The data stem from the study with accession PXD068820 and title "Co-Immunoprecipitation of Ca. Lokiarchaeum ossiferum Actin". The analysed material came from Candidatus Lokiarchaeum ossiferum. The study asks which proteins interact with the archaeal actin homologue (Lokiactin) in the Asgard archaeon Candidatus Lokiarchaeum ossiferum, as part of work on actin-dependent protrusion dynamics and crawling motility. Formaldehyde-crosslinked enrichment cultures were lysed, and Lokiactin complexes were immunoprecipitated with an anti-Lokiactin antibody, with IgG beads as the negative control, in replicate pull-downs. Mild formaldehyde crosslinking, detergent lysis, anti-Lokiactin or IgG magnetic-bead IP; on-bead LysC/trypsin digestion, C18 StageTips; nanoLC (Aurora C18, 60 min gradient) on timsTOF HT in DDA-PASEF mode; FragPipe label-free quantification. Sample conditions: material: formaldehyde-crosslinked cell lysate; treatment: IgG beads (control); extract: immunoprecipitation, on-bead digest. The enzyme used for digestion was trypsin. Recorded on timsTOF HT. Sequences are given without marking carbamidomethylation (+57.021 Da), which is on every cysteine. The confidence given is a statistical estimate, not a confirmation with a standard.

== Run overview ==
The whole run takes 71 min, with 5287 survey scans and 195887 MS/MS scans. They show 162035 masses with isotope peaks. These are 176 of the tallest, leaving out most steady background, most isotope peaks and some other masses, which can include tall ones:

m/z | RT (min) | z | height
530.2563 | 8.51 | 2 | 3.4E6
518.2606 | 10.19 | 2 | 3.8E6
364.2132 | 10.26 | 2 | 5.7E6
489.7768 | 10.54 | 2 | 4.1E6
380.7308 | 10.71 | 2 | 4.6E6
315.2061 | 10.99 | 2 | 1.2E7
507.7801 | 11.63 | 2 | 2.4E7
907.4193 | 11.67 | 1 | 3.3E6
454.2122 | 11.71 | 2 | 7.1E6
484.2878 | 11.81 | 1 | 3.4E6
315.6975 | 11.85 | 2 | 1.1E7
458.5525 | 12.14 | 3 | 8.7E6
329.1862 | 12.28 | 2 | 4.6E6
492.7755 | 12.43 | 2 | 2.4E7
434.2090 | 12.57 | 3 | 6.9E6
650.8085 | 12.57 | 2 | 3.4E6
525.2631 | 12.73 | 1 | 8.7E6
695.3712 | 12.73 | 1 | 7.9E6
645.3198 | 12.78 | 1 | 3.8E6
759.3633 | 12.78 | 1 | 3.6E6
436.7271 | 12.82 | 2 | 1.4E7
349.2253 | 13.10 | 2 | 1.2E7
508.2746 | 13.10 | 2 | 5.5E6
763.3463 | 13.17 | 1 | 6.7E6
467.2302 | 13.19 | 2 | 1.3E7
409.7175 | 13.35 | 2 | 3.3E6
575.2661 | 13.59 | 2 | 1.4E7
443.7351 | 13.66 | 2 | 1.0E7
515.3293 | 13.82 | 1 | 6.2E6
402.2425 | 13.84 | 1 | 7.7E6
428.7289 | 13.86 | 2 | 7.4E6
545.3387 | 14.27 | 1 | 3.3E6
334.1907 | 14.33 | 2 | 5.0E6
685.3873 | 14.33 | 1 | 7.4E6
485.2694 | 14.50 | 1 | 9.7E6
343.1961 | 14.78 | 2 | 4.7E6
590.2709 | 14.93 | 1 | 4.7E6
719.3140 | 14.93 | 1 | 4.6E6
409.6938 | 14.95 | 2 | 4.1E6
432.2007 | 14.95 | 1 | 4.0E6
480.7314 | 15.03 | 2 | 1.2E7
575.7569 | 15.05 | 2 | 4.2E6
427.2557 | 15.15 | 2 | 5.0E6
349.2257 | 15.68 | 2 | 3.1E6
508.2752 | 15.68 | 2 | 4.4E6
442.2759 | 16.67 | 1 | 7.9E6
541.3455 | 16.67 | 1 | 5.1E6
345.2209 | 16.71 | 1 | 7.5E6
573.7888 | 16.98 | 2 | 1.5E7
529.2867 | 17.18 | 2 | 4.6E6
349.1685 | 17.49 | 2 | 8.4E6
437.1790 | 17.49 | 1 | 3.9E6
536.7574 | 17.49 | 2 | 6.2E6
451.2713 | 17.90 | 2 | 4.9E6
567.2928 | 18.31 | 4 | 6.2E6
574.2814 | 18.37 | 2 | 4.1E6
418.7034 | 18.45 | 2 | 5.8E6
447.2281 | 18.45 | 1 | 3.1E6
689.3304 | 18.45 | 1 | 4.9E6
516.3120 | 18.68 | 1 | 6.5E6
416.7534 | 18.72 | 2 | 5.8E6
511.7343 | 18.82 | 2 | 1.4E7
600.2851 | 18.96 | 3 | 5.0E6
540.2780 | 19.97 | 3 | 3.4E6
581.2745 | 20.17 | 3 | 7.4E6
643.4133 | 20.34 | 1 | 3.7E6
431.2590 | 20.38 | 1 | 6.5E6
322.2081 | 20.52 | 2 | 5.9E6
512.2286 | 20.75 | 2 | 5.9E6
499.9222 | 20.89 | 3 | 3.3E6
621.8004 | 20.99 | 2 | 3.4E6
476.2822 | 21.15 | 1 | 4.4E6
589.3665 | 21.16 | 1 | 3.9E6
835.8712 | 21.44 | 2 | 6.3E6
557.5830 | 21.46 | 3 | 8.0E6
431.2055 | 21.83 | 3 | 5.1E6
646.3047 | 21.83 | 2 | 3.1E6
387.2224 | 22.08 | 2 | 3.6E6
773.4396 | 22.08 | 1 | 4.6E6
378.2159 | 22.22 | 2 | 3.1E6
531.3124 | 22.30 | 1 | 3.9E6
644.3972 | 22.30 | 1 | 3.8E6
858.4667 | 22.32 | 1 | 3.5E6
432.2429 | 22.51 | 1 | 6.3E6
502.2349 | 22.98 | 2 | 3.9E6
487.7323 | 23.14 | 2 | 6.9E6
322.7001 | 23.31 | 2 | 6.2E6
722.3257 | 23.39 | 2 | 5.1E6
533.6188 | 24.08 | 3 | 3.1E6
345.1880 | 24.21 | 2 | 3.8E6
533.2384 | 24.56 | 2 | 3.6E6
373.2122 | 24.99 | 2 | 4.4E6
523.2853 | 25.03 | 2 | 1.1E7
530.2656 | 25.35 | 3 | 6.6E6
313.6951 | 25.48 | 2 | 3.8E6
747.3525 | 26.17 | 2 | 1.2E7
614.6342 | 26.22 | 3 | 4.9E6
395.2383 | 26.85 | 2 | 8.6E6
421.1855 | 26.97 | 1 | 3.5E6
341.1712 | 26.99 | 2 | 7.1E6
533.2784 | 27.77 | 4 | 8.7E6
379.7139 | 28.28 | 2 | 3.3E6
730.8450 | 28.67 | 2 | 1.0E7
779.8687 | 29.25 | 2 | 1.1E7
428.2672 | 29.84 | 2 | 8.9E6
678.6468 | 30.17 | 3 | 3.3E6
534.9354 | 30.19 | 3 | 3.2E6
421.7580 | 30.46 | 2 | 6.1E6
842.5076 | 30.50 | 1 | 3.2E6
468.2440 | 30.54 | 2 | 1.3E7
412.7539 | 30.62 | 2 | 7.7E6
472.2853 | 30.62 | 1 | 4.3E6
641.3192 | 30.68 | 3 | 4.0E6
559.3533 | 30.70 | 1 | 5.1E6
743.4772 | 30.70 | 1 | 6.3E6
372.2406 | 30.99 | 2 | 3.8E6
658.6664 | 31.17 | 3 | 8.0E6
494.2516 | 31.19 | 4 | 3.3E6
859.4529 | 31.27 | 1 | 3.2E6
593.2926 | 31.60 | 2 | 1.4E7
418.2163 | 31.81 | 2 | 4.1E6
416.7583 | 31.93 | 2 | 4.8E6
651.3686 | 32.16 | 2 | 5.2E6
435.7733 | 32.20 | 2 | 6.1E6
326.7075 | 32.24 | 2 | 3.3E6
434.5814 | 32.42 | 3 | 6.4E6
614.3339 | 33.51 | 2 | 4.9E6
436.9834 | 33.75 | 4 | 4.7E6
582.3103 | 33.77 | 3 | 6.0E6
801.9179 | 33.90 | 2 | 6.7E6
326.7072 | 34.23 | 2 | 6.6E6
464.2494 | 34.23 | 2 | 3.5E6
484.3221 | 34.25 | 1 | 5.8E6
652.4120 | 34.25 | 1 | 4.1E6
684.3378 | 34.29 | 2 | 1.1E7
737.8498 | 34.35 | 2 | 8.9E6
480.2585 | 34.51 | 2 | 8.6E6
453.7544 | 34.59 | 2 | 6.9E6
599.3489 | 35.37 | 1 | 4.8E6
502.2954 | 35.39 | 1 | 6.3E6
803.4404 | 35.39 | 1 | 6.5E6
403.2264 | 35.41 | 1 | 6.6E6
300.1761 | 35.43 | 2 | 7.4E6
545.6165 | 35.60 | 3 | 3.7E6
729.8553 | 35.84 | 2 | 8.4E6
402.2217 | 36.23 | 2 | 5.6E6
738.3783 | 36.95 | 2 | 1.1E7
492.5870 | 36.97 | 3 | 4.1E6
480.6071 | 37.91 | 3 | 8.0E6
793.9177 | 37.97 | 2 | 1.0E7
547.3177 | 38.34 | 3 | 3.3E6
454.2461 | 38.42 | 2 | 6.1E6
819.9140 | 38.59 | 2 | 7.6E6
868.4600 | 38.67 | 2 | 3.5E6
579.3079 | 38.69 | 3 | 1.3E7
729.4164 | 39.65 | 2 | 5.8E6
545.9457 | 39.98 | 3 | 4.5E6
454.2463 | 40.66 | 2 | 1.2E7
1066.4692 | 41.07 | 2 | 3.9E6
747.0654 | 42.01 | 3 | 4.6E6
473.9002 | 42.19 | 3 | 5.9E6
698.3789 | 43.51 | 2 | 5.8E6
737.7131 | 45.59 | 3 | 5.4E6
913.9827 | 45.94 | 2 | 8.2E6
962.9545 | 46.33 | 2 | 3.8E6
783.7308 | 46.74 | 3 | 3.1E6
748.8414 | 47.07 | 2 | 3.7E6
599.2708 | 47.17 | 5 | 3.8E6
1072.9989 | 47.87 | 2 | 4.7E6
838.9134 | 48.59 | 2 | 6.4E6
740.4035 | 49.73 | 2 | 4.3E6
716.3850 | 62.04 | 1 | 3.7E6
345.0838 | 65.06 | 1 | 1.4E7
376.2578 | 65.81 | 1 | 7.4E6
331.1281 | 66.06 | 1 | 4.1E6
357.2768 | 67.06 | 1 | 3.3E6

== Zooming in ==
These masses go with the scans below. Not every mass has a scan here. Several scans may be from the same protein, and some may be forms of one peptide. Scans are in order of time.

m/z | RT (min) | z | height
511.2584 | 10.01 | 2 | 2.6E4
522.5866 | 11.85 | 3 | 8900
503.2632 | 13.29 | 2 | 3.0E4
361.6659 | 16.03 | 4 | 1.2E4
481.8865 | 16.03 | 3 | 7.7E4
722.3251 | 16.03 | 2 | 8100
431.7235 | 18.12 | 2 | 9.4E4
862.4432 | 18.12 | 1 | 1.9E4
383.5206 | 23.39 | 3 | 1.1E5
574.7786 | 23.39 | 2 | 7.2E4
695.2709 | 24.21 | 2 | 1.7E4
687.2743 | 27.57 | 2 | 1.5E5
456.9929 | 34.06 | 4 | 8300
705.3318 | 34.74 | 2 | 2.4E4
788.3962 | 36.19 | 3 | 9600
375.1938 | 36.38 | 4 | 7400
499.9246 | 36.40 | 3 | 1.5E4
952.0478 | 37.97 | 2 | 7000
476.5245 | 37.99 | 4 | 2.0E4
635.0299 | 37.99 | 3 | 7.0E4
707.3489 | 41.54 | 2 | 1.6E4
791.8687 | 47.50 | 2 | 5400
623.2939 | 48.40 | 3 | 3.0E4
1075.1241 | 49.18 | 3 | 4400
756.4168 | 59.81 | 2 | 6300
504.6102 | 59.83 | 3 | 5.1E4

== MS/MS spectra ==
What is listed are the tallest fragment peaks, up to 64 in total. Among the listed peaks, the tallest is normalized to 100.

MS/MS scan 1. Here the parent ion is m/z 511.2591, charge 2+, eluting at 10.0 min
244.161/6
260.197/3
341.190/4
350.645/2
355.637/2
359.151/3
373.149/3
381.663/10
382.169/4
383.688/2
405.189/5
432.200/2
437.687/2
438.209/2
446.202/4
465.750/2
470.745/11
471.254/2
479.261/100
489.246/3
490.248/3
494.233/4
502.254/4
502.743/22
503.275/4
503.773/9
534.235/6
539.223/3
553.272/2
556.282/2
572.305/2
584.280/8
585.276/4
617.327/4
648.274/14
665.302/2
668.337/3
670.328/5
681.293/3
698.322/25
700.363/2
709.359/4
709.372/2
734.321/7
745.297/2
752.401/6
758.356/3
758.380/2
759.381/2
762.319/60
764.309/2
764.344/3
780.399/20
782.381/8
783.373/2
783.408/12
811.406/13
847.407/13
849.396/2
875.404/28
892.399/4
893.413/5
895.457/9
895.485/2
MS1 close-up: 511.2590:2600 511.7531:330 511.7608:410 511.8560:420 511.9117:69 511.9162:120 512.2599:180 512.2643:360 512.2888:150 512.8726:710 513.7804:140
Fragment annotation: 260.197 -> y2 | 373.149 -> b6-NH3++ | 381.663 -> b6++ | 405.189 -> b3 | 438.209 -> b7++ | 471.254 -> y4-NH3 | 479.261 -> p-CH4SO++ | 502.254 -> p-H2O++ | 502.743 -> p-NH3++ | 534.235 -> b4 | 584.280 -> b5-CH4SO | 617.327 -> y5 | 648.274 -> b5 | 698.322 -> b6-CH4SO | 700.363 -> y6-CH4SO | 734.321 -> a6 | 745.297 -> b6-NH3 | 762.319 -> b6 | 811.406 -> b7-CH4SO | 847.407 -> y7-H2O | 875.404 -> b7
Interpretation: RTM(ox)ENNLK - 99%
Protein: Dihydromethanophenazine:CoB--CoM heterodisulfide reductase subunit D (NEF87_004857, A0ABY6HYH4)

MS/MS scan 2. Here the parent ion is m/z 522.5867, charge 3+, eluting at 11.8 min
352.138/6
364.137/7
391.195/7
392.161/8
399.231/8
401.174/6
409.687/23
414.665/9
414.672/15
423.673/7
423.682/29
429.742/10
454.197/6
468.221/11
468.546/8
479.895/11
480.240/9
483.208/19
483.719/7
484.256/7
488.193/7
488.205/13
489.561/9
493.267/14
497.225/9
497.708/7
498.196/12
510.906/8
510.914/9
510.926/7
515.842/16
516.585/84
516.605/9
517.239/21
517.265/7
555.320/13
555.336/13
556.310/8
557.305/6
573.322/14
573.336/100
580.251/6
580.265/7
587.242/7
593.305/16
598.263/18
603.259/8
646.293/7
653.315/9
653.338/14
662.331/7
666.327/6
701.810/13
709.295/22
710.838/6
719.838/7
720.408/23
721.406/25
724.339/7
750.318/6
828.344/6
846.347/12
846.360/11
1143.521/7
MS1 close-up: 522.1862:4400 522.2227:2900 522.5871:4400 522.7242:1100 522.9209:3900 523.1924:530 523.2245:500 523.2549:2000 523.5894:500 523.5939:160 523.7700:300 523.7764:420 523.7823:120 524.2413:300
Fragment annotation: 414.672 -> b7-H2O++ | 423.682 -> b7++ | 484.256 -> y8-H2O++ | 488.205 -> b8-H2O++ | 493.267 -> y8++ | 516.585 -> p-H2O+++ | 555.320 -> y5-H2O | 556.310 -> y5-NH3 | 573.336 -> y5 | 580.251 -> b10-H2O++ | 593.305 -> y10++ | 653.315 -> y11-NH3++ | 701.810 -> b12-NH3++ | 709.295 -> b6 | 720.408 -> y6 | 828.344 -> b7-H2O | 846.347 -> b7
Interpretation: ENHAEQHFPSNKK - 90%
Protein: Dihydromethanophenazine:CoB--CoM heterodisulfide reductase subunit D (NEF87_004857, A0ABY6HYH4)

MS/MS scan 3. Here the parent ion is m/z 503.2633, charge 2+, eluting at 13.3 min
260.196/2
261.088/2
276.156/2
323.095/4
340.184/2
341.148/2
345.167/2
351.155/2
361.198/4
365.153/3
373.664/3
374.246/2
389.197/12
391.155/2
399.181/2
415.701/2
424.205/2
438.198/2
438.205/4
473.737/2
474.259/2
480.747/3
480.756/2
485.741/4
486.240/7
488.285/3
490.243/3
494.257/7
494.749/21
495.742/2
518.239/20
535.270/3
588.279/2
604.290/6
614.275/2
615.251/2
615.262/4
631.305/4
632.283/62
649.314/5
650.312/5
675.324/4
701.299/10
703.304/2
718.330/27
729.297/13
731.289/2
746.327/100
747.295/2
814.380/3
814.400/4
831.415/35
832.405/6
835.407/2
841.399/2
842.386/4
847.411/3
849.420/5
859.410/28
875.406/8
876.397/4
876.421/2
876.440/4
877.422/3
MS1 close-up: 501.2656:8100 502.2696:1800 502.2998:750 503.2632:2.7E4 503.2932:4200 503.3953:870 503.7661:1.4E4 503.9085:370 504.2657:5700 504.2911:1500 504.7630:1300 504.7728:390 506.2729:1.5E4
Relative to scan 1, the neutral mass is about 15.99 Da lighter. Shared peaks include that scan's y2. Shifted by that mass, divided by the ion's charge: that scan's b3 to 389.197, b4 to 518.239, b5 to 632.283, b6 to 746.327, b6++ to 373.664.
Fragment annotation: 260.196 -> y2 | 361.198 -> a3 | 365.153 -> b6-NH3++ | 373.664 -> b6++ | 374.246 -> y3 | 389.197 -> b3 | 488.285 -> y4 | 490.243 -> a4 | 494.257 -> p-H2O++ | 494.749 -> p-NH3++ | 518.239 -> b4 | 604.290 -> a5 | 614.275 -> b5-H2O | 615.251 -> b5-NH3 | 632.283 -> b5 | 718.330 -> a6 | 729.297 -> b6-NH3 | 746.327 -> b6 | 831.415 -> y7-H2O | 841.399 -> b7-H2O | 842.386 -> b7-NH3 | 849.420 -> y7 | 859.410 -> b7
Interpretation: RTMENNLK - 99%
Protein: Dihydromethanophenazine:CoB--CoM heterodisulfide reductase subunit D (NEF87_004857, A0ABY6HYH4)

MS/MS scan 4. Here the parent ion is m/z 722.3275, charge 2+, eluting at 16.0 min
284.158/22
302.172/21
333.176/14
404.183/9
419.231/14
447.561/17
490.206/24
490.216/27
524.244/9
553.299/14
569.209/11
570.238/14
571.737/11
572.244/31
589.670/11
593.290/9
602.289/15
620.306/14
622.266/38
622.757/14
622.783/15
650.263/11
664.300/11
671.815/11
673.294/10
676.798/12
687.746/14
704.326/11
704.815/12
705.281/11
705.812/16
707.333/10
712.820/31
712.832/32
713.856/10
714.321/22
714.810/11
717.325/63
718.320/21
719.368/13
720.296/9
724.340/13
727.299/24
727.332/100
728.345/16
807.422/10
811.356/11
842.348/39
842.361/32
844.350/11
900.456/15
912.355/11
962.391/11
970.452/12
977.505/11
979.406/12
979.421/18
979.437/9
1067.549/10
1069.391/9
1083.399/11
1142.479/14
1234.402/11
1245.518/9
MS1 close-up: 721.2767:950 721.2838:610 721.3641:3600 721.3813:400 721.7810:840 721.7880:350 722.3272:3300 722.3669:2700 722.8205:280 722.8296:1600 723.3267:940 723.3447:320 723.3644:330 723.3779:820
Fragment annotation: 284.158 -> b3-H2O | 302.172 -> b3 | 490.216 -> y8++ | 571.737 -> y9++ | 602.289 -> b5 | 622.266 -> y10++ | 717.325 -> b6 | 727.332 -> y6 | 842.361 -> y7 | 962.391 -> y8-NH3 | 979.421 -> y8 | 1142.479 -> y9
Interpretation: TVTYHDPCHTGR - 90%
Protein: Dihydromethanophenazine:CoB--CoM heterodisulfide reductase subunit D (NEF87_004857, A0ABY6HYH4)

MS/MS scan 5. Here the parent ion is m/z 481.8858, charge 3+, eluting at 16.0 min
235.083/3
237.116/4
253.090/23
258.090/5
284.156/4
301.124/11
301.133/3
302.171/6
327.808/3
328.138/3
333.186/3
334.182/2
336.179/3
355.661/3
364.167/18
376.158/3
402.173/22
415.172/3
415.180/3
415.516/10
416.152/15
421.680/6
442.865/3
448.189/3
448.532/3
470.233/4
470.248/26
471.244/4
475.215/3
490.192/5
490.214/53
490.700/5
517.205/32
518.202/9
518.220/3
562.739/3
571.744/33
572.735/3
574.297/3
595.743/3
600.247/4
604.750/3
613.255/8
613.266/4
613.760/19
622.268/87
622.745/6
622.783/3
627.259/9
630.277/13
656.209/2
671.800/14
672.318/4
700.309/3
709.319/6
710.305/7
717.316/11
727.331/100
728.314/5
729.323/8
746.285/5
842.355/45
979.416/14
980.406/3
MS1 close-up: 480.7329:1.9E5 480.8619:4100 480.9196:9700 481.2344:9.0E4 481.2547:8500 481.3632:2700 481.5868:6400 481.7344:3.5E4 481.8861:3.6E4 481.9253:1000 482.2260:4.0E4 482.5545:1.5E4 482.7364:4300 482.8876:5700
Same neutral mass as scan 4, in a different charge state and at about the same time. The peaks in common include that scan's b3, b6, y6, y7, y8, y8++, y9++ and y10++.
Fragment annotation: 253.090 -> int HD | 258.090 -> int PC | 284.156 -> b3-H2O | 302.171 -> b3 | 333.186 -> y3 | 355.661 -> y6-NH3++ | 364.167 -> y6++ | 415.180 -> y10+++ | 421.680 -> y7++ | 470.248 -> y4 | 490.214 -> y8++ | 517.205 -> int TYHD | 562.739 -> y9-H2O++ | 571.744 -> y9++ | 613.255 -> y5-NH3 | 613.266 -> y10-H2O++ | 613.760 -> y10-NH3++ | 622.268 -> y10++ | 630.277 -> y5 | 671.800 -> y11++ | 709.319 -> y6-H2O | 710.305 -> y6-NH3 | 717.316 -> b6 | 727.331 -> y6 | 842.355 -> y7 | 979.416 -> y8
Interpretation: TVTYHDPCHTGR - 99%
Protein: Dihydromethanophenazine:CoB--CoM heterodisulfide reductase subunit D (NEF87_004857, A0ABY6HYH4)

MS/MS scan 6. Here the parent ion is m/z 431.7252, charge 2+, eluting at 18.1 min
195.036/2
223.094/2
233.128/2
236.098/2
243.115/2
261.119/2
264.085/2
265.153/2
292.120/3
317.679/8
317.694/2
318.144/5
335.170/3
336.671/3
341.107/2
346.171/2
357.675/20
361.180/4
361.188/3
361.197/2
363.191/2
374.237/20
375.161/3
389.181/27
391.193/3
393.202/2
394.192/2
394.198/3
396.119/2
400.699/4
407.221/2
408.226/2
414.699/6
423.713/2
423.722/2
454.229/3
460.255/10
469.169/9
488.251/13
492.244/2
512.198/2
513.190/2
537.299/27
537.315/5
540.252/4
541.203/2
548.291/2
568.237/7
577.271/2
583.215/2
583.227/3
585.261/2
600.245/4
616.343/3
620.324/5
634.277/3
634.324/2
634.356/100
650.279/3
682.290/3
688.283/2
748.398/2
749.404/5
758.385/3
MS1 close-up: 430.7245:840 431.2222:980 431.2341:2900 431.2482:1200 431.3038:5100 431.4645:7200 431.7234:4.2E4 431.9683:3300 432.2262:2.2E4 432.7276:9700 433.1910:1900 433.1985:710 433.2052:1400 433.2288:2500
Fragment annotation: 317.679 -> y6++ | 318.144 -> int PYG | 374.237 -> y4 | 375.161 -> int NPY | 389.181 -> int PYGA | 391.193 -> int YGAV | 488.251 -> int PYGAV | 537.299 -> y5 | 634.356 -> y6 | 748.398 -> y7
Interpretation: NNPYGAVK - 90%
Protein: Dihydromethanophenazine:CoB--CoM heterodisulfide reductase subunit D (NEF87_004857, A0ABY6HYH4)

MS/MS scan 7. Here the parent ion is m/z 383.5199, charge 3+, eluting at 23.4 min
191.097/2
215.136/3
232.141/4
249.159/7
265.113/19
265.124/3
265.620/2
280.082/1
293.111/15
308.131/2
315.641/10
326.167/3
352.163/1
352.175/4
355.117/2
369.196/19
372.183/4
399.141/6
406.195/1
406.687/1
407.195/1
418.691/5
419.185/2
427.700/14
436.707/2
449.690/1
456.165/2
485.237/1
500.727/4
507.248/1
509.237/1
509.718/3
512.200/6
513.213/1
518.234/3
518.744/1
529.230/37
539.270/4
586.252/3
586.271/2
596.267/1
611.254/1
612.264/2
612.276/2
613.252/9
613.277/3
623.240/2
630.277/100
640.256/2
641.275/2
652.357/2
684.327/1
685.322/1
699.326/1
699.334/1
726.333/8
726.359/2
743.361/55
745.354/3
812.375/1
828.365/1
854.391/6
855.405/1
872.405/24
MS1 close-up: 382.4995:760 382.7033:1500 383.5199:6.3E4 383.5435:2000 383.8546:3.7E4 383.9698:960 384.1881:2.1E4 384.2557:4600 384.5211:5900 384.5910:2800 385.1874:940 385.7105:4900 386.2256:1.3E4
Fragment annotation: 232.141 -> y2 | 249.159 -> a2 | 265.124 -> y4++ | 293.111 -> int YE | 315.641 -> y5++ | 352.175 -> y3-NH3 | 355.117 -> int CHG | 369.196 -> y3 | 372.183 -> y6++ | 399.141 -> int TCH | 406.195 -> b3 | 427.700 -> y7-H2O++ | 436.707 -> y7++ | 456.165 -> int TCHG | 507.248 -> int YEIT | 509.237 -> y8-H2O++ | 509.718 -> y8-NH3++ | 512.200 -> y4-NH3 | 518.234 -> y8++ | 529.230 -> y4 | 612.264 -> y5-H2O | 613.252 -> y5-NH3 | 630.277 -> y5 | 726.333 -> y6-NH3 | 743.361 -> y6 | 854.391 -> y7-H2O | 872.405 -> y7
Interpretation: IYEITCHGR - 99%
Protein: pyruvate synthase (NEF87_002419, A0ABY6HRJ8)

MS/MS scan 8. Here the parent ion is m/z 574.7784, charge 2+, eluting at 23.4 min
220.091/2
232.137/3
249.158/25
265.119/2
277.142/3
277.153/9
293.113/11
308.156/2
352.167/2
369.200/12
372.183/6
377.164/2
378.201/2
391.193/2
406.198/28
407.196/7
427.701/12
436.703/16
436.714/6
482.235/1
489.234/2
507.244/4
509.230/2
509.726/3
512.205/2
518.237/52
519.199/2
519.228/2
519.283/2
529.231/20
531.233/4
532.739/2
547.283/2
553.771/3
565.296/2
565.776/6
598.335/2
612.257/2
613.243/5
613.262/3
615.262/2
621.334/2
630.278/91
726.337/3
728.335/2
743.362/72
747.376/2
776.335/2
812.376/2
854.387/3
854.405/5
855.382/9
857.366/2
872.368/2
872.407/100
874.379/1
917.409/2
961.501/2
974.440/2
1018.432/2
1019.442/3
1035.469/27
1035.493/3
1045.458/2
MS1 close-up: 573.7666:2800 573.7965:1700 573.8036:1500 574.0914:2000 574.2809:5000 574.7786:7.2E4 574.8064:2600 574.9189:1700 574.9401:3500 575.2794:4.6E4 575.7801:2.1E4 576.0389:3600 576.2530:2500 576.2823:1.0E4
Same neutral mass as scan 7, in a different charge state and at about the same time. The peaks in common include scan 7's y4, y4++, y5, y6, y6++, y7, y7++ and y8++.
Fragment annotation: 232.137 -> y2 | 249.158 -> a2 | 265.119 -> y4++ | 277.153 -> b2 | 293.113 -> int YE | 352.167 -> y3-NH3 | 369.200 -> y3 | 372.183 -> y6++ | 378.201 -> a3 | 406.198 -> b3 | 427.701 -> y7-H2O++ | 436.703 -> y7++ | 507.244 -> int YEIT | 509.230 -> y8-H2O++ | 509.726 -> y8-NH3++ | 512.205 -> y4-NH3 | 518.237 -> y8++ | 519.283 -> b4 | 529.231 -> y4 | 565.776 -> p-H2O++ | 613.243 -> y5-NH3 | 630.278 -> y5 | 726.337 -> y6-NH3 | 743.362 -> y6 | 854.387 -> y7-H2O | 855.382 -> y7-NH3 | 872.407 -> y7 | 917.409 -> b7 | 974.440 -> b8 | 1018.432 -> y8-NH3 | 1035.469 -> y8
Interpretation: IYEITCHGR - 99%
Protein: pyruvate synthase (NEF87_002419, A0ABY6HRJ8)

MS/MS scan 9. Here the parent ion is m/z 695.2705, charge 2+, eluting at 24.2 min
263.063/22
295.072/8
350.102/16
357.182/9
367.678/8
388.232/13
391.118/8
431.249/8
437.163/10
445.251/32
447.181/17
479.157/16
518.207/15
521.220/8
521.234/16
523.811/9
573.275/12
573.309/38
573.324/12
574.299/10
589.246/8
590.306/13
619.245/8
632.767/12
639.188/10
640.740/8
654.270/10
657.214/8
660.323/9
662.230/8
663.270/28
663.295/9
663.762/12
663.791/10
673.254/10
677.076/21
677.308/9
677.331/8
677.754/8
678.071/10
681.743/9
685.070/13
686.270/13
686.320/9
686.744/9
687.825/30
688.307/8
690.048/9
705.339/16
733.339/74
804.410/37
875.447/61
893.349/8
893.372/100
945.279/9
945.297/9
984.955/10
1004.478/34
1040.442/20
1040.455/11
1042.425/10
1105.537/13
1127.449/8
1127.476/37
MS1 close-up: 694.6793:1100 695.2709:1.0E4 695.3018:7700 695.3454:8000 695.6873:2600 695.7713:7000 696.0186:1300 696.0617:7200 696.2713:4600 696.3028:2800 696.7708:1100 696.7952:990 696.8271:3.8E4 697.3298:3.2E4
Fragment annotation: 350.102 -> b3 | 388.232 -> y4 | 445.251 -> y5 | 447.181 -> y9++ | 479.157 -> b4-H2O | 573.309 -> y7 | 639.188 -> b5-H2O | 657.214 -> b5 | 663.270 -> p-CH4SO++ | 686.270 -> p-H2O++ | 733.339 -> y8 | 893.372 -> y9 | 945.297 -> b8 | 1040.442 -> y10 | 1127.476 -> y11
Interpretation: M(ox)DSFCCGAGGGVR - 99%
Protein: Dihydromethanophenazine:CoB--CoM heterodisulfide reductase subunit D (NEF87_004857, A0ABY6HYH4)

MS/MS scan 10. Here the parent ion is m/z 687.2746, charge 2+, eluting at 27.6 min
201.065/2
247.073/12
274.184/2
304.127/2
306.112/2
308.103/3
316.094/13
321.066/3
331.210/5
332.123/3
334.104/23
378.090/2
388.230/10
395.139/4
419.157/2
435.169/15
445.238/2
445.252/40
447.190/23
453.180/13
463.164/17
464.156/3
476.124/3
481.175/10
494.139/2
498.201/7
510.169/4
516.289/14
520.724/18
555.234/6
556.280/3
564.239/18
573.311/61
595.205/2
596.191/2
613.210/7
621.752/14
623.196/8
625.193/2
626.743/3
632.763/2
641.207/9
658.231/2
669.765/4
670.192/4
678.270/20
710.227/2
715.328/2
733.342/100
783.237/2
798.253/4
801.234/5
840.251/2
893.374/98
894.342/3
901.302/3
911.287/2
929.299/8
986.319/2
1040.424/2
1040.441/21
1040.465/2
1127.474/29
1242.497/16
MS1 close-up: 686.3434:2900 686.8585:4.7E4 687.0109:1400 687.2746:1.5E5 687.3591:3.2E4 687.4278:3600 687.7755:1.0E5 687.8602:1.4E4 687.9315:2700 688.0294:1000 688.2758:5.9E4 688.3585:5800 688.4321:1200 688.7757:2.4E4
Against scan 9, the neutral mass is about 15.99 Da lighter. The peaks in common include that scan's y4, y5, y7, y8, y9, y9++, y10 and y11. Moved by the same mass: scan 9's b3 to 334.104, b5 to 641.207, b8 to 929.299.
Fragment annotation: 247.073 -> b2 | 274.184 -> y2 | 306.112 -> a3 | 316.094 -> b3-H2O | 321.066 -> int CC | 331.210 -> y3 | 334.104 -> b3 | 378.090 -> int CCG | 388.230 -> y4 | 395.139 -> int SFC | 445.252 -> y5 | 447.190 -> y9++ | 453.180 -> a4 | 463.164 -> b4-H2O | 481.175 -> b4 | 510.169 -> int DSFC | 516.289 -> y6 | 520.724 -> y10++ | 555.234 -> y11-H2O++ | 556.280 -> y7-NH3 | 564.239 -> y11++ | 573.311 -> y7 | 613.210 -> a5 | 621.752 -> y12++ | 623.196 -> b5-H2O | 641.207 -> b5 | 678.270 -> p-H2O++ | 733.342 -> y8 | 801.234 -> b6 | 840.251 -> b7-H2O | 893.374 -> y9 | 901.302 -> a8 | 911.287 -> b8-H2O | 929.299 -> b8 | 986.319 -> b9 | 1040.441 -> y10 | 1127.474 -> y11 | 1242.497 -> y12
Interpretation: MDSFCCGAGGGVR - 99%
Protein: Dihydromethanophenazine:CoB--CoM heterodisulfide reductase subunit D (NEF87_004857, A0ABY6HYH4)

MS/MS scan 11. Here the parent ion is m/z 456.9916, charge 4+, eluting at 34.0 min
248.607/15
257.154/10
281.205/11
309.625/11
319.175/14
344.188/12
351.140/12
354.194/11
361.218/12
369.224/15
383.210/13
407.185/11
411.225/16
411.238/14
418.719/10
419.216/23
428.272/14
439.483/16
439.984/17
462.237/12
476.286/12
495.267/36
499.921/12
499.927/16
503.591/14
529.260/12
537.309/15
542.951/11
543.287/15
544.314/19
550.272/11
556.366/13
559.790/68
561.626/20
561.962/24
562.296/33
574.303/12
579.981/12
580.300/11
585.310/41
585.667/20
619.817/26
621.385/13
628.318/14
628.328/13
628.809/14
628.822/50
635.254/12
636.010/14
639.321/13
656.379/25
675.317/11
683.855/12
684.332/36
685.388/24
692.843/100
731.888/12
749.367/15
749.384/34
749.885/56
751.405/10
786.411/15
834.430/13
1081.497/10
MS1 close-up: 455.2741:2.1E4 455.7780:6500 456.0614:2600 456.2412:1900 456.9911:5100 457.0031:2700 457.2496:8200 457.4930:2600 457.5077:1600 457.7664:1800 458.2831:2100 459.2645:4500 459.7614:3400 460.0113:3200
Fragment annotation: 354.194 -> b7++ | 411.238 -> y3-NH3 | 418.719 -> b8++ | 419.216 -> y9+++ | 428.272 -> y3 | 462.237 -> y10+++ | 495.267 -> y7++ | 499.927 -> y11+++ | 559.790 -> y8++ | 561.626 -> y13+++ | 561.962 -> y13+++ 13C | 562.296 -> y13+++ 13C2 | 585.310 -> y14+++ | 619.817 -> y9-NH3++ | 628.318 -> y9++ | 656.379 -> y5 | 684.332 -> y10-NH3++ | 692.843 -> y10++ | 749.384 -> y11++ | 749.885 -> y11++ 13C | 786.411 -> y6-NH3
Interpretation: AAGKIEHEWFEVPRR - 99%
Protein: Dihydromethanophenazine:CoB--CoM heterodisulfide reductase subunit D (NEF87_004857, A0ABY6HYH4)

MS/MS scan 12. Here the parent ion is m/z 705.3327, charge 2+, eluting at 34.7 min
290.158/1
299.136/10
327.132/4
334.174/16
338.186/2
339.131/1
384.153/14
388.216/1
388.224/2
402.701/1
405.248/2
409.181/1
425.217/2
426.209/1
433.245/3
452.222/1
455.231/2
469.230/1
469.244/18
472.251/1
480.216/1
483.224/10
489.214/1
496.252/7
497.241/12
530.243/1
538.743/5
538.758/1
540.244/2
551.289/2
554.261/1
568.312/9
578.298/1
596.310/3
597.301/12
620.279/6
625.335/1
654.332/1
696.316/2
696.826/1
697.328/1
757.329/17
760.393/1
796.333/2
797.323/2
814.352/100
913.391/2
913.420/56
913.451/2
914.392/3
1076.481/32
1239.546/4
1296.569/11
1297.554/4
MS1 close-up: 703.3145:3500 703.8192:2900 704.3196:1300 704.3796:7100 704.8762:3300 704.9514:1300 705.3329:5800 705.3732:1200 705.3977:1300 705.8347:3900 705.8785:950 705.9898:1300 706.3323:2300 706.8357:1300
Fragment annotation: 327.132 -> int YY | 334.174 -> b3 | 338.186 -> y2 | 384.153 -> int GYY | 425.217 -> y3 | 469.244 -> a4 | 483.224 -> int GYYV | 496.252 -> y4 | 497.241 -> b4 | 538.743 -> y9++ | 568.312 -> a5 | 578.298 -> b5-H2O | 596.310 -> b5 | 597.301 -> y5 | 620.279 -> y10++ | 696.316 -> p-H2O++ | 696.826 -> p-NH3++ | 697.328 -> p-NH3++ 13C | 757.329 -> y6 | 796.333 -> y7-H2O | 797.323 -> y7-NH3 | 814.352 -> y7 | 913.420 -> y8 | 914.392 -> b8 | 1076.481 -> y9 | 1239.546 -> y10 | 1296.569 -> y11
Interpretation: IGYYVGCTASYR - 99%
Protein: Dihydromethanophenazine:CoB--CoM heterodisulfide reductase subunit D (NEF87_004857, A0ABY6HYH4)

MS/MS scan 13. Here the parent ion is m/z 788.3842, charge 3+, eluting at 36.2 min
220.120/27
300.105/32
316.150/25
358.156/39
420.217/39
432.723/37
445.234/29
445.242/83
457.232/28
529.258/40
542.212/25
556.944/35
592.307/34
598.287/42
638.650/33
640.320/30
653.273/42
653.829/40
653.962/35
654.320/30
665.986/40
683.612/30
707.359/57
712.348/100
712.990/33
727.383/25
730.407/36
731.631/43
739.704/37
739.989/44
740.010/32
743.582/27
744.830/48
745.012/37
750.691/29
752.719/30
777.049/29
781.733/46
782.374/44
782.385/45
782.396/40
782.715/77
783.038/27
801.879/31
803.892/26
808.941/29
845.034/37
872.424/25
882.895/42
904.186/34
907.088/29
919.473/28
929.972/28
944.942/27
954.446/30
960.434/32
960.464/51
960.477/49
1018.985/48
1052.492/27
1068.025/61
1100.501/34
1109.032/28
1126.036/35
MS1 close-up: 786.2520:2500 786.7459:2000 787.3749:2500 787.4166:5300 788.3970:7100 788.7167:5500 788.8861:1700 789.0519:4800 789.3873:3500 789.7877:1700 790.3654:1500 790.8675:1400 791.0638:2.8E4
Fragment annotation: 420.217 -> y7-H2O++ | 445.242 -> y4 | 457.232 -> b4 | 529.258 -> y9++ | 592.307 -> y5 | 653.829 -> b11++ | 712.348 -> y6-NH3 | 750.691 -> y19+++ | 782.385 -> p-H2O+++ | 782.715 -> p-NH3+++ | 1068.025 -> y18++ | 1100.501 -> b19-NH3++ | 1109.032 -> b19++
Interpretation: IDVEEALRENHAEQHFPSNK - 90%
Protein: Dihydromethanophenazine:CoB--CoM heterodisulfide reductase subunit D (NEF87_004857, A0ABY6HYH4)

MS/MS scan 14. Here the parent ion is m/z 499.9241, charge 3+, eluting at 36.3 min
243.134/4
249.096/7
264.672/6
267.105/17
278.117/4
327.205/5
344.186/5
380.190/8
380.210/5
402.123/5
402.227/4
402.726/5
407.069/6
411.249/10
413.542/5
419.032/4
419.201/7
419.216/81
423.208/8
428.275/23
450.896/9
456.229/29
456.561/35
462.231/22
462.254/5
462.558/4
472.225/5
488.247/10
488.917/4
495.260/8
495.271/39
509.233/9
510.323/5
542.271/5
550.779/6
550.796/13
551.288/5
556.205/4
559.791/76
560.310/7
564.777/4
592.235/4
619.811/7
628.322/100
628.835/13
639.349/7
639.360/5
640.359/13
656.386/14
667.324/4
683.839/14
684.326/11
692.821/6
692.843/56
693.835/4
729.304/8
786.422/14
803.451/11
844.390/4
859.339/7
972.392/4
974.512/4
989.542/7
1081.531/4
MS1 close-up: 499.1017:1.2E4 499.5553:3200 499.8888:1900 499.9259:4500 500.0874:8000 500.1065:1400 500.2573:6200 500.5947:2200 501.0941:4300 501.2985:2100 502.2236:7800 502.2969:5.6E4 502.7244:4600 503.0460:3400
Against scan 11, this peptide measures about 327.19 Da lighter. Recurring here: that scan's y3, y5, y7++, y8++, y9++, y9+++, y10++ and y10+++.
Fragment annotation: 243.134 -> b2 | 380.190 -> b3 | 402.227 -> y6++ | 411.249 -> y3-NH3 | 419.216 -> y9+++ | 428.275 -> y3 | 462.231 -> y10+++ | 495.271 -> y7++ | 509.233 -> b4 | 510.323 -> y4-NH3 | 550.779 -> y8-H2O++ | 551.288 -> y8-NH3++ | 559.791 -> y8++ | 619.811 -> y9-NH3++ | 628.322 -> y9++ | 639.360 -> y5-NH3 | 656.386 -> y5 | 683.839 -> y10-H2O++ | 684.326 -> y10-NH3++ | 692.843 -> y10++ | 786.422 -> y6-NH3 | 803.451 -> y6 | 989.542 -> y7
Interpretation: IEHEWFEVPRR - 99%
Protein: Dihydromethanophenazine:CoB--CoM heterodisulfide reductase subunit D (NEF87_004857, A0ABY6HYH4)

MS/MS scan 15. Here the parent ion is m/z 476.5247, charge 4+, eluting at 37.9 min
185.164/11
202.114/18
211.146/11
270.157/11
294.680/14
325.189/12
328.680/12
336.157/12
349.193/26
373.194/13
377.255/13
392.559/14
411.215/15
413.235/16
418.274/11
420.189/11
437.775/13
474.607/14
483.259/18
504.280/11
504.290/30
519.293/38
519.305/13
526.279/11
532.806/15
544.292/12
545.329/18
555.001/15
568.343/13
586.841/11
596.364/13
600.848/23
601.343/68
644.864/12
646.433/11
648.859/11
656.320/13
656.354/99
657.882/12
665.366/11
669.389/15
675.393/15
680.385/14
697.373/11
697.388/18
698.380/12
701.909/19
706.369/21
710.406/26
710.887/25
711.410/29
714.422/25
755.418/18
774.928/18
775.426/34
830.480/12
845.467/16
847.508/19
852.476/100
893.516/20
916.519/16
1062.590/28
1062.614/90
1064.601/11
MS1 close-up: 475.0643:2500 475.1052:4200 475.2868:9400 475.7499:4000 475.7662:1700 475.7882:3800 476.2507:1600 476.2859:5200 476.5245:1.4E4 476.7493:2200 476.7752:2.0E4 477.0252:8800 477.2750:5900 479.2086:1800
Fragment annotation: 328.680 -> y6++ | 349.193 -> y3 | 413.235 -> int AVIE | 504.290 -> int PVHGI | 519.293 -> y5 | 601.343 -> int PLPVHG | 656.354 -> y6 | 710.406 -> y14++ | 755.418 -> y7 | 774.928 -> y15++ | 775.426 -> y15++ 13C | 852.476 -> y8 | 916.519 -> y18++ | 1062.614 -> y10
Interpretation: AAVIEAGTKPLPVHGIMAK - 99%
Protein: Dihydromethanophenazine:CoB--CoM heterodisulfide reductase subunit D (NEF87_004857, A0ABY6HYH4)

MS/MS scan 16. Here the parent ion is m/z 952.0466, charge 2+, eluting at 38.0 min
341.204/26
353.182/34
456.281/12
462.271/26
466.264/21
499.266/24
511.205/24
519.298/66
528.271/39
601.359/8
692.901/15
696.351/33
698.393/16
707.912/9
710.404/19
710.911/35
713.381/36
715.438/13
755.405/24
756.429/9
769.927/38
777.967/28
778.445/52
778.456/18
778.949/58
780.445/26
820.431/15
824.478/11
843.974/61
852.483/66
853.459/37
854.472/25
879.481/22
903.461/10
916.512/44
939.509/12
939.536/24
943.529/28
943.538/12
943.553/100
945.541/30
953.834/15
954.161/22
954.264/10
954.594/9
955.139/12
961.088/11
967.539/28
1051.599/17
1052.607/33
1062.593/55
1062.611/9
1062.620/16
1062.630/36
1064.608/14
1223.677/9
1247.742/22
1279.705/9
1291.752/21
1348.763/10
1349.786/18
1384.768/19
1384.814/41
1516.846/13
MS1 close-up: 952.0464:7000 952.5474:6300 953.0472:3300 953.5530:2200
The same neutral mass as scan 15, in a different charge state and at about the same time. Shared peaks include that scan's y5, y8, y10, y14++ and y18++.
Fragment annotation: 462.271 -> y4 | 466.264 -> b5-H2O | 519.298 -> y5 | 692.901 -> b14++ | 710.404 -> y14++ | 713.381 -> b8 | 777.967 -> b16++ | 852.483 -> y8 | 916.512 -> y18++ | 943.529 -> p-NH3++ | 1051.599 -> b11 | 1062.611 -> y10 | 1247.742 -> b13 | 1291.752 -> y12 | 1348.763 -> y13 | 1384.814 -> b14
Interpretation: AAVIEAGTKPLPVHGIMAK - 99%
Protein: Dihydromethanophenazine:CoB--CoM heterodisulfide reductase subunit D (NEF87_004857, A0ABY6HYH4)

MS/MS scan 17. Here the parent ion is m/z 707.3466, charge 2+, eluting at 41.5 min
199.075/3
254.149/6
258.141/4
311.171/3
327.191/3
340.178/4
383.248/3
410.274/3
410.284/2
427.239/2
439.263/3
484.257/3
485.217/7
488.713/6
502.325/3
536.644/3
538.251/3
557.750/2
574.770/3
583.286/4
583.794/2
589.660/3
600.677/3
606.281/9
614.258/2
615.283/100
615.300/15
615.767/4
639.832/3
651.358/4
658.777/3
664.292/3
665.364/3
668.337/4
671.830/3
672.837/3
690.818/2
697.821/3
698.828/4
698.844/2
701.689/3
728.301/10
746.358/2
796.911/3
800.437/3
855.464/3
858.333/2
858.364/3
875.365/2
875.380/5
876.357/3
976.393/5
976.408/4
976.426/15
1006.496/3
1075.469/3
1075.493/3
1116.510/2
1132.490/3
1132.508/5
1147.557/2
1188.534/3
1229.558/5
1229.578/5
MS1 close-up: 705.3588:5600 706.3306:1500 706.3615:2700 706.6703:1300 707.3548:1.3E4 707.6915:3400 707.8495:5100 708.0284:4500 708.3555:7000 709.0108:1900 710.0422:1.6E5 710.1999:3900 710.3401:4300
Fragment annotation: 254.149 -> int PGV | 485.217 -> y3 | 488.713 -> y7++ | 538.251 -> y8++ | 557.750 -> y9-H2O++ | 583.286 -> y10-CH4SO++ | 606.281 -> y10-H2O++ | 614.258 -> y4 | 615.283 -> y10++ | 671.830 -> y11++ | 698.828 -> p-NH3++ | 728.301 -> y5 | 800.437 -> b8 | 858.333 -> y6-NH3 | 875.365 -> y6 | 976.426 -> y7 | 1075.493 -> y8 | 1132.508 -> y9 | 1229.558 -> y10
Interpretation: ALPGVTFNEM(ox)YR - 99%
Protein: Dihydromethanophenazine:CoB--CoM heterodisulfide reductase subunit D (NEF87_004857, A0ABY6HYH4)

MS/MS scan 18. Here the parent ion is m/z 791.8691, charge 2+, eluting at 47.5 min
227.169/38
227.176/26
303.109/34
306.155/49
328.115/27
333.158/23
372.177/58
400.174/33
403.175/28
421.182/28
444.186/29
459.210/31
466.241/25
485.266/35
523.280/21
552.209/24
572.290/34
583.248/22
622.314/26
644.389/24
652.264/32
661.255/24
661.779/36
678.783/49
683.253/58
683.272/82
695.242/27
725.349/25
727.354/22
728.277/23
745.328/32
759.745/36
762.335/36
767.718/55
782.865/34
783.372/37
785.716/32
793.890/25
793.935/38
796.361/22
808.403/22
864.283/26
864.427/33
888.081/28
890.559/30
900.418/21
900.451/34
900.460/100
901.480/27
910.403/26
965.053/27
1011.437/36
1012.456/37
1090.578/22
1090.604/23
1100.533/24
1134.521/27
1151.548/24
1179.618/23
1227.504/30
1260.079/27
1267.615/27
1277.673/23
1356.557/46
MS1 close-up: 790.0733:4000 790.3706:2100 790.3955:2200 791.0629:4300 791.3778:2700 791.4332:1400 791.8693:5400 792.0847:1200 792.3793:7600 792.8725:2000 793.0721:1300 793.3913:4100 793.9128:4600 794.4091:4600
Fragment annotation: 227.176 -> b2 | 306.155 -> y2 | 372.177 -> int IEE | 403.175 -> y3-H2O | 421.182 -> y3 | 459.210 -> int IEES | 485.266 -> b4 | 572.290 -> b5 | 678.783 -> y11++ | 683.272 -> y5 | 782.865 -> p-H2O++ | 783.372 -> p-H2O++ 13C | 796.361 -> y6 | 900.460 -> b8 | 910.403 -> y7 | 1011.437 -> y8 | 1227.504 -> y10 | 1356.557 -> y11
Interpretation: LIEESTNLMMDMR - 99%
Protein: Dihydromethanophenazine:CoB--CoM heterodisulfide reductase subunit D (NEF87_004857, A0ABY6HYH4)

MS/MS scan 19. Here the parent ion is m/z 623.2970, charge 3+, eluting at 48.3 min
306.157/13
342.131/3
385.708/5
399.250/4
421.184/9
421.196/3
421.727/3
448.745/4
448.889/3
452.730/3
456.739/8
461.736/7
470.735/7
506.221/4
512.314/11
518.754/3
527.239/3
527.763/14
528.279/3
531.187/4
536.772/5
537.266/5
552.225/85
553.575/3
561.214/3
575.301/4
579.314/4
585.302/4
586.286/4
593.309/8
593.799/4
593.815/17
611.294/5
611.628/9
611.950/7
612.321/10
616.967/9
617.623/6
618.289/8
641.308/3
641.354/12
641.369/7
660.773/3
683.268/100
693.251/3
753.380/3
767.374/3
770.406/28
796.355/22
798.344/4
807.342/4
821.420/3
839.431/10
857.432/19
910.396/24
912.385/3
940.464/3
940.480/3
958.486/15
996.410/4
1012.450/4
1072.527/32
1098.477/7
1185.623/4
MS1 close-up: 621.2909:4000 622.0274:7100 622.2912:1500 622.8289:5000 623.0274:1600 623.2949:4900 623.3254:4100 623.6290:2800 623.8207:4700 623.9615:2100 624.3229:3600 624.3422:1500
Compared with scan 18, the neutral mass is about 285.15 Da heavier. Shared peaks include that scan's y2, y3, y5, y6 and y7. Shifted by that mass: that scan's b2 to 512.314 (b4 here), b4 to 770.406 (b6 here), b5 to 857.432 (b7 here), b8 to 1185.623 (b10 here).
Fragment annotation: 306.157 -> y2 | 342.131 -> y5++ | 385.708 -> b6++ | 421.184 -> y3 | 470.735 -> b8-H2O++ | 506.221 -> y8++ | 512.314 -> b4 | 527.763 -> b9-H2O++ | 536.772 -> b9++ | 552.225 -> y4 | 593.309 -> b10++ | 617.623 -> p-NH3+++ | 641.369 -> b5 | 683.268 -> y5 | 753.380 -> b6-NH3 | 770.406 -> b6 | 796.355 -> y6 | 839.431 -> b7-H2O | 857.432 -> b7 | 910.396 -> y7 | 940.480 -> b8-H2O | 958.486 -> b8 | 1072.527 -> b9 | 1098.477 -> y9 | 1185.623 -> b10
Interpretation: ERLIEESTNLMMDMR - 99%
Protein: Dihydromethanophenazine:CoB--CoM heterodisulfide reductase subunit D (NEF87_004857, A0ABY6HYH4)

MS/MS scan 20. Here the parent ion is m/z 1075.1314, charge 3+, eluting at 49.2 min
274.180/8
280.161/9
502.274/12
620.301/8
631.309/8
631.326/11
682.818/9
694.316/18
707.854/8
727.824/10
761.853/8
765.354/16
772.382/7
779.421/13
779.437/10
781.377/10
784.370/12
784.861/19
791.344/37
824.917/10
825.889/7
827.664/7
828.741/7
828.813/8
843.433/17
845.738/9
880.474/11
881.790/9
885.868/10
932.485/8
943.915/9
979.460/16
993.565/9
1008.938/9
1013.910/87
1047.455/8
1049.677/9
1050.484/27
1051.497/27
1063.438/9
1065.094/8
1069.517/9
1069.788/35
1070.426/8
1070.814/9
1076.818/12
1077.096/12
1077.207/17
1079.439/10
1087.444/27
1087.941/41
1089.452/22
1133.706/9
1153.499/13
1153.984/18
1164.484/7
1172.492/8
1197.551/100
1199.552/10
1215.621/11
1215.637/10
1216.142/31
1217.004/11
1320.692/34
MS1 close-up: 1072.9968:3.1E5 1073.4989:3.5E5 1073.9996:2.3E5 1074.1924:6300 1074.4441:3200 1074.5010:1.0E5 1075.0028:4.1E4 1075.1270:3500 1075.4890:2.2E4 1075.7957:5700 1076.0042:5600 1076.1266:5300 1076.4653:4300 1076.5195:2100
Fragment annotation: 502.274 -> y4 | 631.309 -> y5 | 694.316 -> b6 | 727.824 -> b13++ | 765.354 -> b7 | 784.370 -> b14++ | 791.344 -> y6 | 825.889 -> b15-H2O++ | 828.813 -> y14++ | 979.460 -> b9 | 1008.938 -> b18++ | 1013.910 -> y17++ | 1047.455 -> y9 | 1050.484 -> b10 | 1051.497 -> b10 13C | 1087.444 -> y18++ | 1087.941 -> y18++ 13C | 1172.492 -> y20++ | 1197.551 -> b11 | 1217.004 -> b22++
Interpretation: EHGQEIADVAFPCITCGMCGAQCENNVR - 90%
Protein: Dihydromethanophenazine:CoB--CoM heterodisulfide reductase subunit D (NEF87_004857, A0ABY6HYH4)

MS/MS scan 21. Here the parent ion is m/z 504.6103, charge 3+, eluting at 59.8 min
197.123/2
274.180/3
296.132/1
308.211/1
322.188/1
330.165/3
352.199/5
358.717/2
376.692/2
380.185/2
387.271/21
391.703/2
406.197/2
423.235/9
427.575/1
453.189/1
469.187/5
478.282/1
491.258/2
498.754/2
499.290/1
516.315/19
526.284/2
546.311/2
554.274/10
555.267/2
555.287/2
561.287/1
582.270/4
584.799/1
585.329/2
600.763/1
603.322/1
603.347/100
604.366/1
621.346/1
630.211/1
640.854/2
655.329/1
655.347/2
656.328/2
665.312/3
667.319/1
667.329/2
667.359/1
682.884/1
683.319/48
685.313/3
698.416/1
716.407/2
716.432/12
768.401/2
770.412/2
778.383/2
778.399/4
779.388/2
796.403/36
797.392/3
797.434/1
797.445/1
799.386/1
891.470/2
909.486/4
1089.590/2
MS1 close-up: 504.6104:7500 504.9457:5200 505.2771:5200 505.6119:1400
Fragment annotation: 322.188 -> int IHA | 330.165 -> int ISE | 352.199 -> b3 | 358.717 -> y6++ | 387.271 -> y3 | 423.235 -> b4 | 469.187 -> int HAME | 499.290 -> y4-NH3 | 516.315 -> y4 | 526.284 -> a5 | 554.274 -> b5 | 585.329 -> y5-H2O | 603.347 -> y5 | 665.312 -> b6-H2O | 683.319 -> b6 | 698.416 -> y6-H2O | 716.432 -> y6 | 778.399 -> b7-H2O | 796.403 -> b7 | 891.470 -> b8-H2O | 909.486 -> b8 | 1089.590 -> y9
Interpretation: TIHAMELISELVR - 99%
Protein: Dihydromethanophenazine:CoB--CoM heterodisulfide reductase subunit D (NEF87_004857, A0ABY6HYH4)

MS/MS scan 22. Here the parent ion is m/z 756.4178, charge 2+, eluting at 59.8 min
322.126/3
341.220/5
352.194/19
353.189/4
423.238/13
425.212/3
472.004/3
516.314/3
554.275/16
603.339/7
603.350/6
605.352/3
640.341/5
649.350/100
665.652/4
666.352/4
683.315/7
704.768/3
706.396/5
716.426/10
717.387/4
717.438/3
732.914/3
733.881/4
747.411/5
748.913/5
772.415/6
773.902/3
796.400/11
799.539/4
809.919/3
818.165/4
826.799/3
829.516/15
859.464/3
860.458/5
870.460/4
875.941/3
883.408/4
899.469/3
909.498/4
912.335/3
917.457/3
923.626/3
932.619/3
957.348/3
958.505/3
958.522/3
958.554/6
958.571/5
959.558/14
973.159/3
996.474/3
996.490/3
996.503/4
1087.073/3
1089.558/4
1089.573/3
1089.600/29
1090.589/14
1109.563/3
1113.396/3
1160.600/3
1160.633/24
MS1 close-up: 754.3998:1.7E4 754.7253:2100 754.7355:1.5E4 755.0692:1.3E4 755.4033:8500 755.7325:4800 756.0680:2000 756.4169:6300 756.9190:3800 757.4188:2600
The same neutral mass as scan 21, in a different charge state and at about the same time. The peaks in common include that scan's b5, b6, b7, b8, y4, y5, y6 and y9.
Fragment annotation: 352.194 -> b3 | 423.238 -> b4 | 516.314 -> y4 | 554.275 -> b5 | 603.350 -> y5 | 640.341 -> y11-H2O++ | 649.350 -> y11++ | 683.315 -> b6 | 716.426 -> y6 | 747.411 -> p-H2O++ | 796.400 -> b7 | 829.516 -> y7 | 909.498 -> b8 | 958.554 -> y8 | 996.503 -> b9 | 1089.600 -> y9 | 1160.633 -> y10
Interpretation: TIHAMELISELVR - 99%
Protein: Dihydromethanophenazine:CoB--CoM heterodisulfide reductase subunit D (NEF87_004857, A0ABY6HYH4)

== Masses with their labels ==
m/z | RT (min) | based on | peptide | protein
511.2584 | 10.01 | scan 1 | RTM(ox)ENNLK | Dihydromethanophenazine:CoB--CoM heterodisulfide reductase subunit D (A0ABY6HYH4)
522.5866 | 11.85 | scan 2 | ENHAEQHFPSNKK | Dihydromethanophenazine:CoB--CoM heterodisulfide reductase subunit D (A0ABY6HYH4)
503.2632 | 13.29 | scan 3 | RTMENNLK | Dihydromethanophenazine:CoB--CoM heterodisulfide reductase subunit D (A0ABY6HYH4)
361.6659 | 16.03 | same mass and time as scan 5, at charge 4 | TVTYHDPCHTGR | Dihydromethanophenazine:CoB--CoM heterodisulfide reductase subunit D (A0ABY6HYH4)
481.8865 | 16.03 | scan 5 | TVTYHDPCHTGR | Dihydromethanophenazine:CoB--CoM heterodisulfide reductase subunit D (A0ABY6HYH4)
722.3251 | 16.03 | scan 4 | TVTYHDPCHTGR | Dihydromethanophenazine:CoB--CoM heterodisulfide reductase subunit D (A0ABY6HYH4)
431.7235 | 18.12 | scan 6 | NNPYGAVK | Dihydromethanophenazine:CoB--CoM heterodisulfide reductase subunit D (A0ABY6HYH4)
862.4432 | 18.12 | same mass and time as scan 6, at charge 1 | NNPYGAVK | Dihydromethanophenazine:CoB--CoM heterodisulfide reductase subunit D (A0ABY6HYH4)
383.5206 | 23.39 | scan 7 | IYEITCHGR | pyruvate synthase (A0ABY6HRJ8)
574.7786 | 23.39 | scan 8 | IYEITCHGR | pyruvate synthase (A0ABY6HRJ8)
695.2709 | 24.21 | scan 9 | M(ox)DSFCCGAGGGVR | Dihydromethanophenazine:CoB--CoM heterodisulfide reductase subunit D (A0ABY6HYH4)
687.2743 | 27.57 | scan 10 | MDSFCCGAGGGVR | Dihydromethanophenazine:CoB--CoM heterodisulfide reductase subunit D (A0ABY6HYH4)
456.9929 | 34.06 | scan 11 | AAGKIEHEWFEVPRR | Dihydromethanophenazine:CoB--CoM heterodisulfide reductase subunit D (A0ABY6HYH4)
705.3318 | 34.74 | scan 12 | IGYYVGCTASYR | Dihydromethanophenazine:CoB--CoM heterodisulfide reductase subunit D (A0ABY6HYH4)
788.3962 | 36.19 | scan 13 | IDVEEALRENHAEQHFPSNK | Dihydromethanophenazine:CoB--CoM heterodisulfide reductase subunit D (A0ABY6HYH4)
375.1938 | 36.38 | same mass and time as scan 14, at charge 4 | IEHEWFEVPRR | Dihydromethanophenazine:CoB--CoM heterodisulfide reductase subunit D (A0ABY6HYH4)
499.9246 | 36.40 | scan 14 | IEHEWFEVPRR | Dihydromethanophenazine:CoB--CoM heterodisulfide reductase subunit D (A0ABY6HYH4)
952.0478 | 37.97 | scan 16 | AAVIEAGTKPLPVHGIMAK | Dihydromethanophenazine:CoB--CoM heterodisulfide reductase subunit D (A0ABY6HYH4)
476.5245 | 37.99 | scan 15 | AAVIEAGTKPLPVHGIMAK | Dihydromethanophenazine:CoB--CoM heterodisulfide reductase subunit D (A0ABY6HYH4)
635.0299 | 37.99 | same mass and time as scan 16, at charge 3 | AAVIEAGTKPLPVHGIMAK | Dihydromethanophenazine:CoB--CoM heterodisulfide reductase subunit D (A0ABY6HYH4)
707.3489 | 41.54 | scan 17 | ALPGVTFNEM(ox)YR | Dihydromethanophenazine:CoB--CoM heterodisulfide reductase subunit D (A0ABY6HYH4)
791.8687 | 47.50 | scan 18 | LIEESTNLMMDMR | Dihydromethanophenazine:CoB--CoM heterodisulfide reductase subunit D (A0ABY6HYH4)
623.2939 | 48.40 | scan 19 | ERLIEESTNLMMDMR | Dihydromethanophenazine:CoB--CoM heterodisulfide reductase subunit D (A0ABY6HYH4)
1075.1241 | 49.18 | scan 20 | EHGQEIADVAFPCITCGMCGAQCENNVR | Dihydromethanophenazine:CoB--CoM heterodisulfide reductase subunit D (A0ABY6HYH4)
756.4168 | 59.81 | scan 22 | TIHAMELISELVR | Dihydromethanophenazine:CoB--CoM heterodisulfide reductase subunit D (A0ABY6HYH4)
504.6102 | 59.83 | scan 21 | TIHAMELISELVR | Dihydromethanophenazine:CoB--CoM heterodisulfide reductase subunit D (A0ABY6HYH4)

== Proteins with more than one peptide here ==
- Scans 1, 2, 3, 4, 5, 6, 9, 10, 11, 12, 13, 14, 15, 16, 17, 18, 19, 20, 21 and 22: 15 peptides of Dihydromethanophenazine:CoB--CoM heterodisulfide reductase subunit D (NEF87_004857, A0ABY6HYH4). These scans cover residues 85-112, 122-140, 146-153, 176-187, 230-237, 272-284, 300-311, 319-348, 352-363, 366-378 and 447-467 of its 469 residues.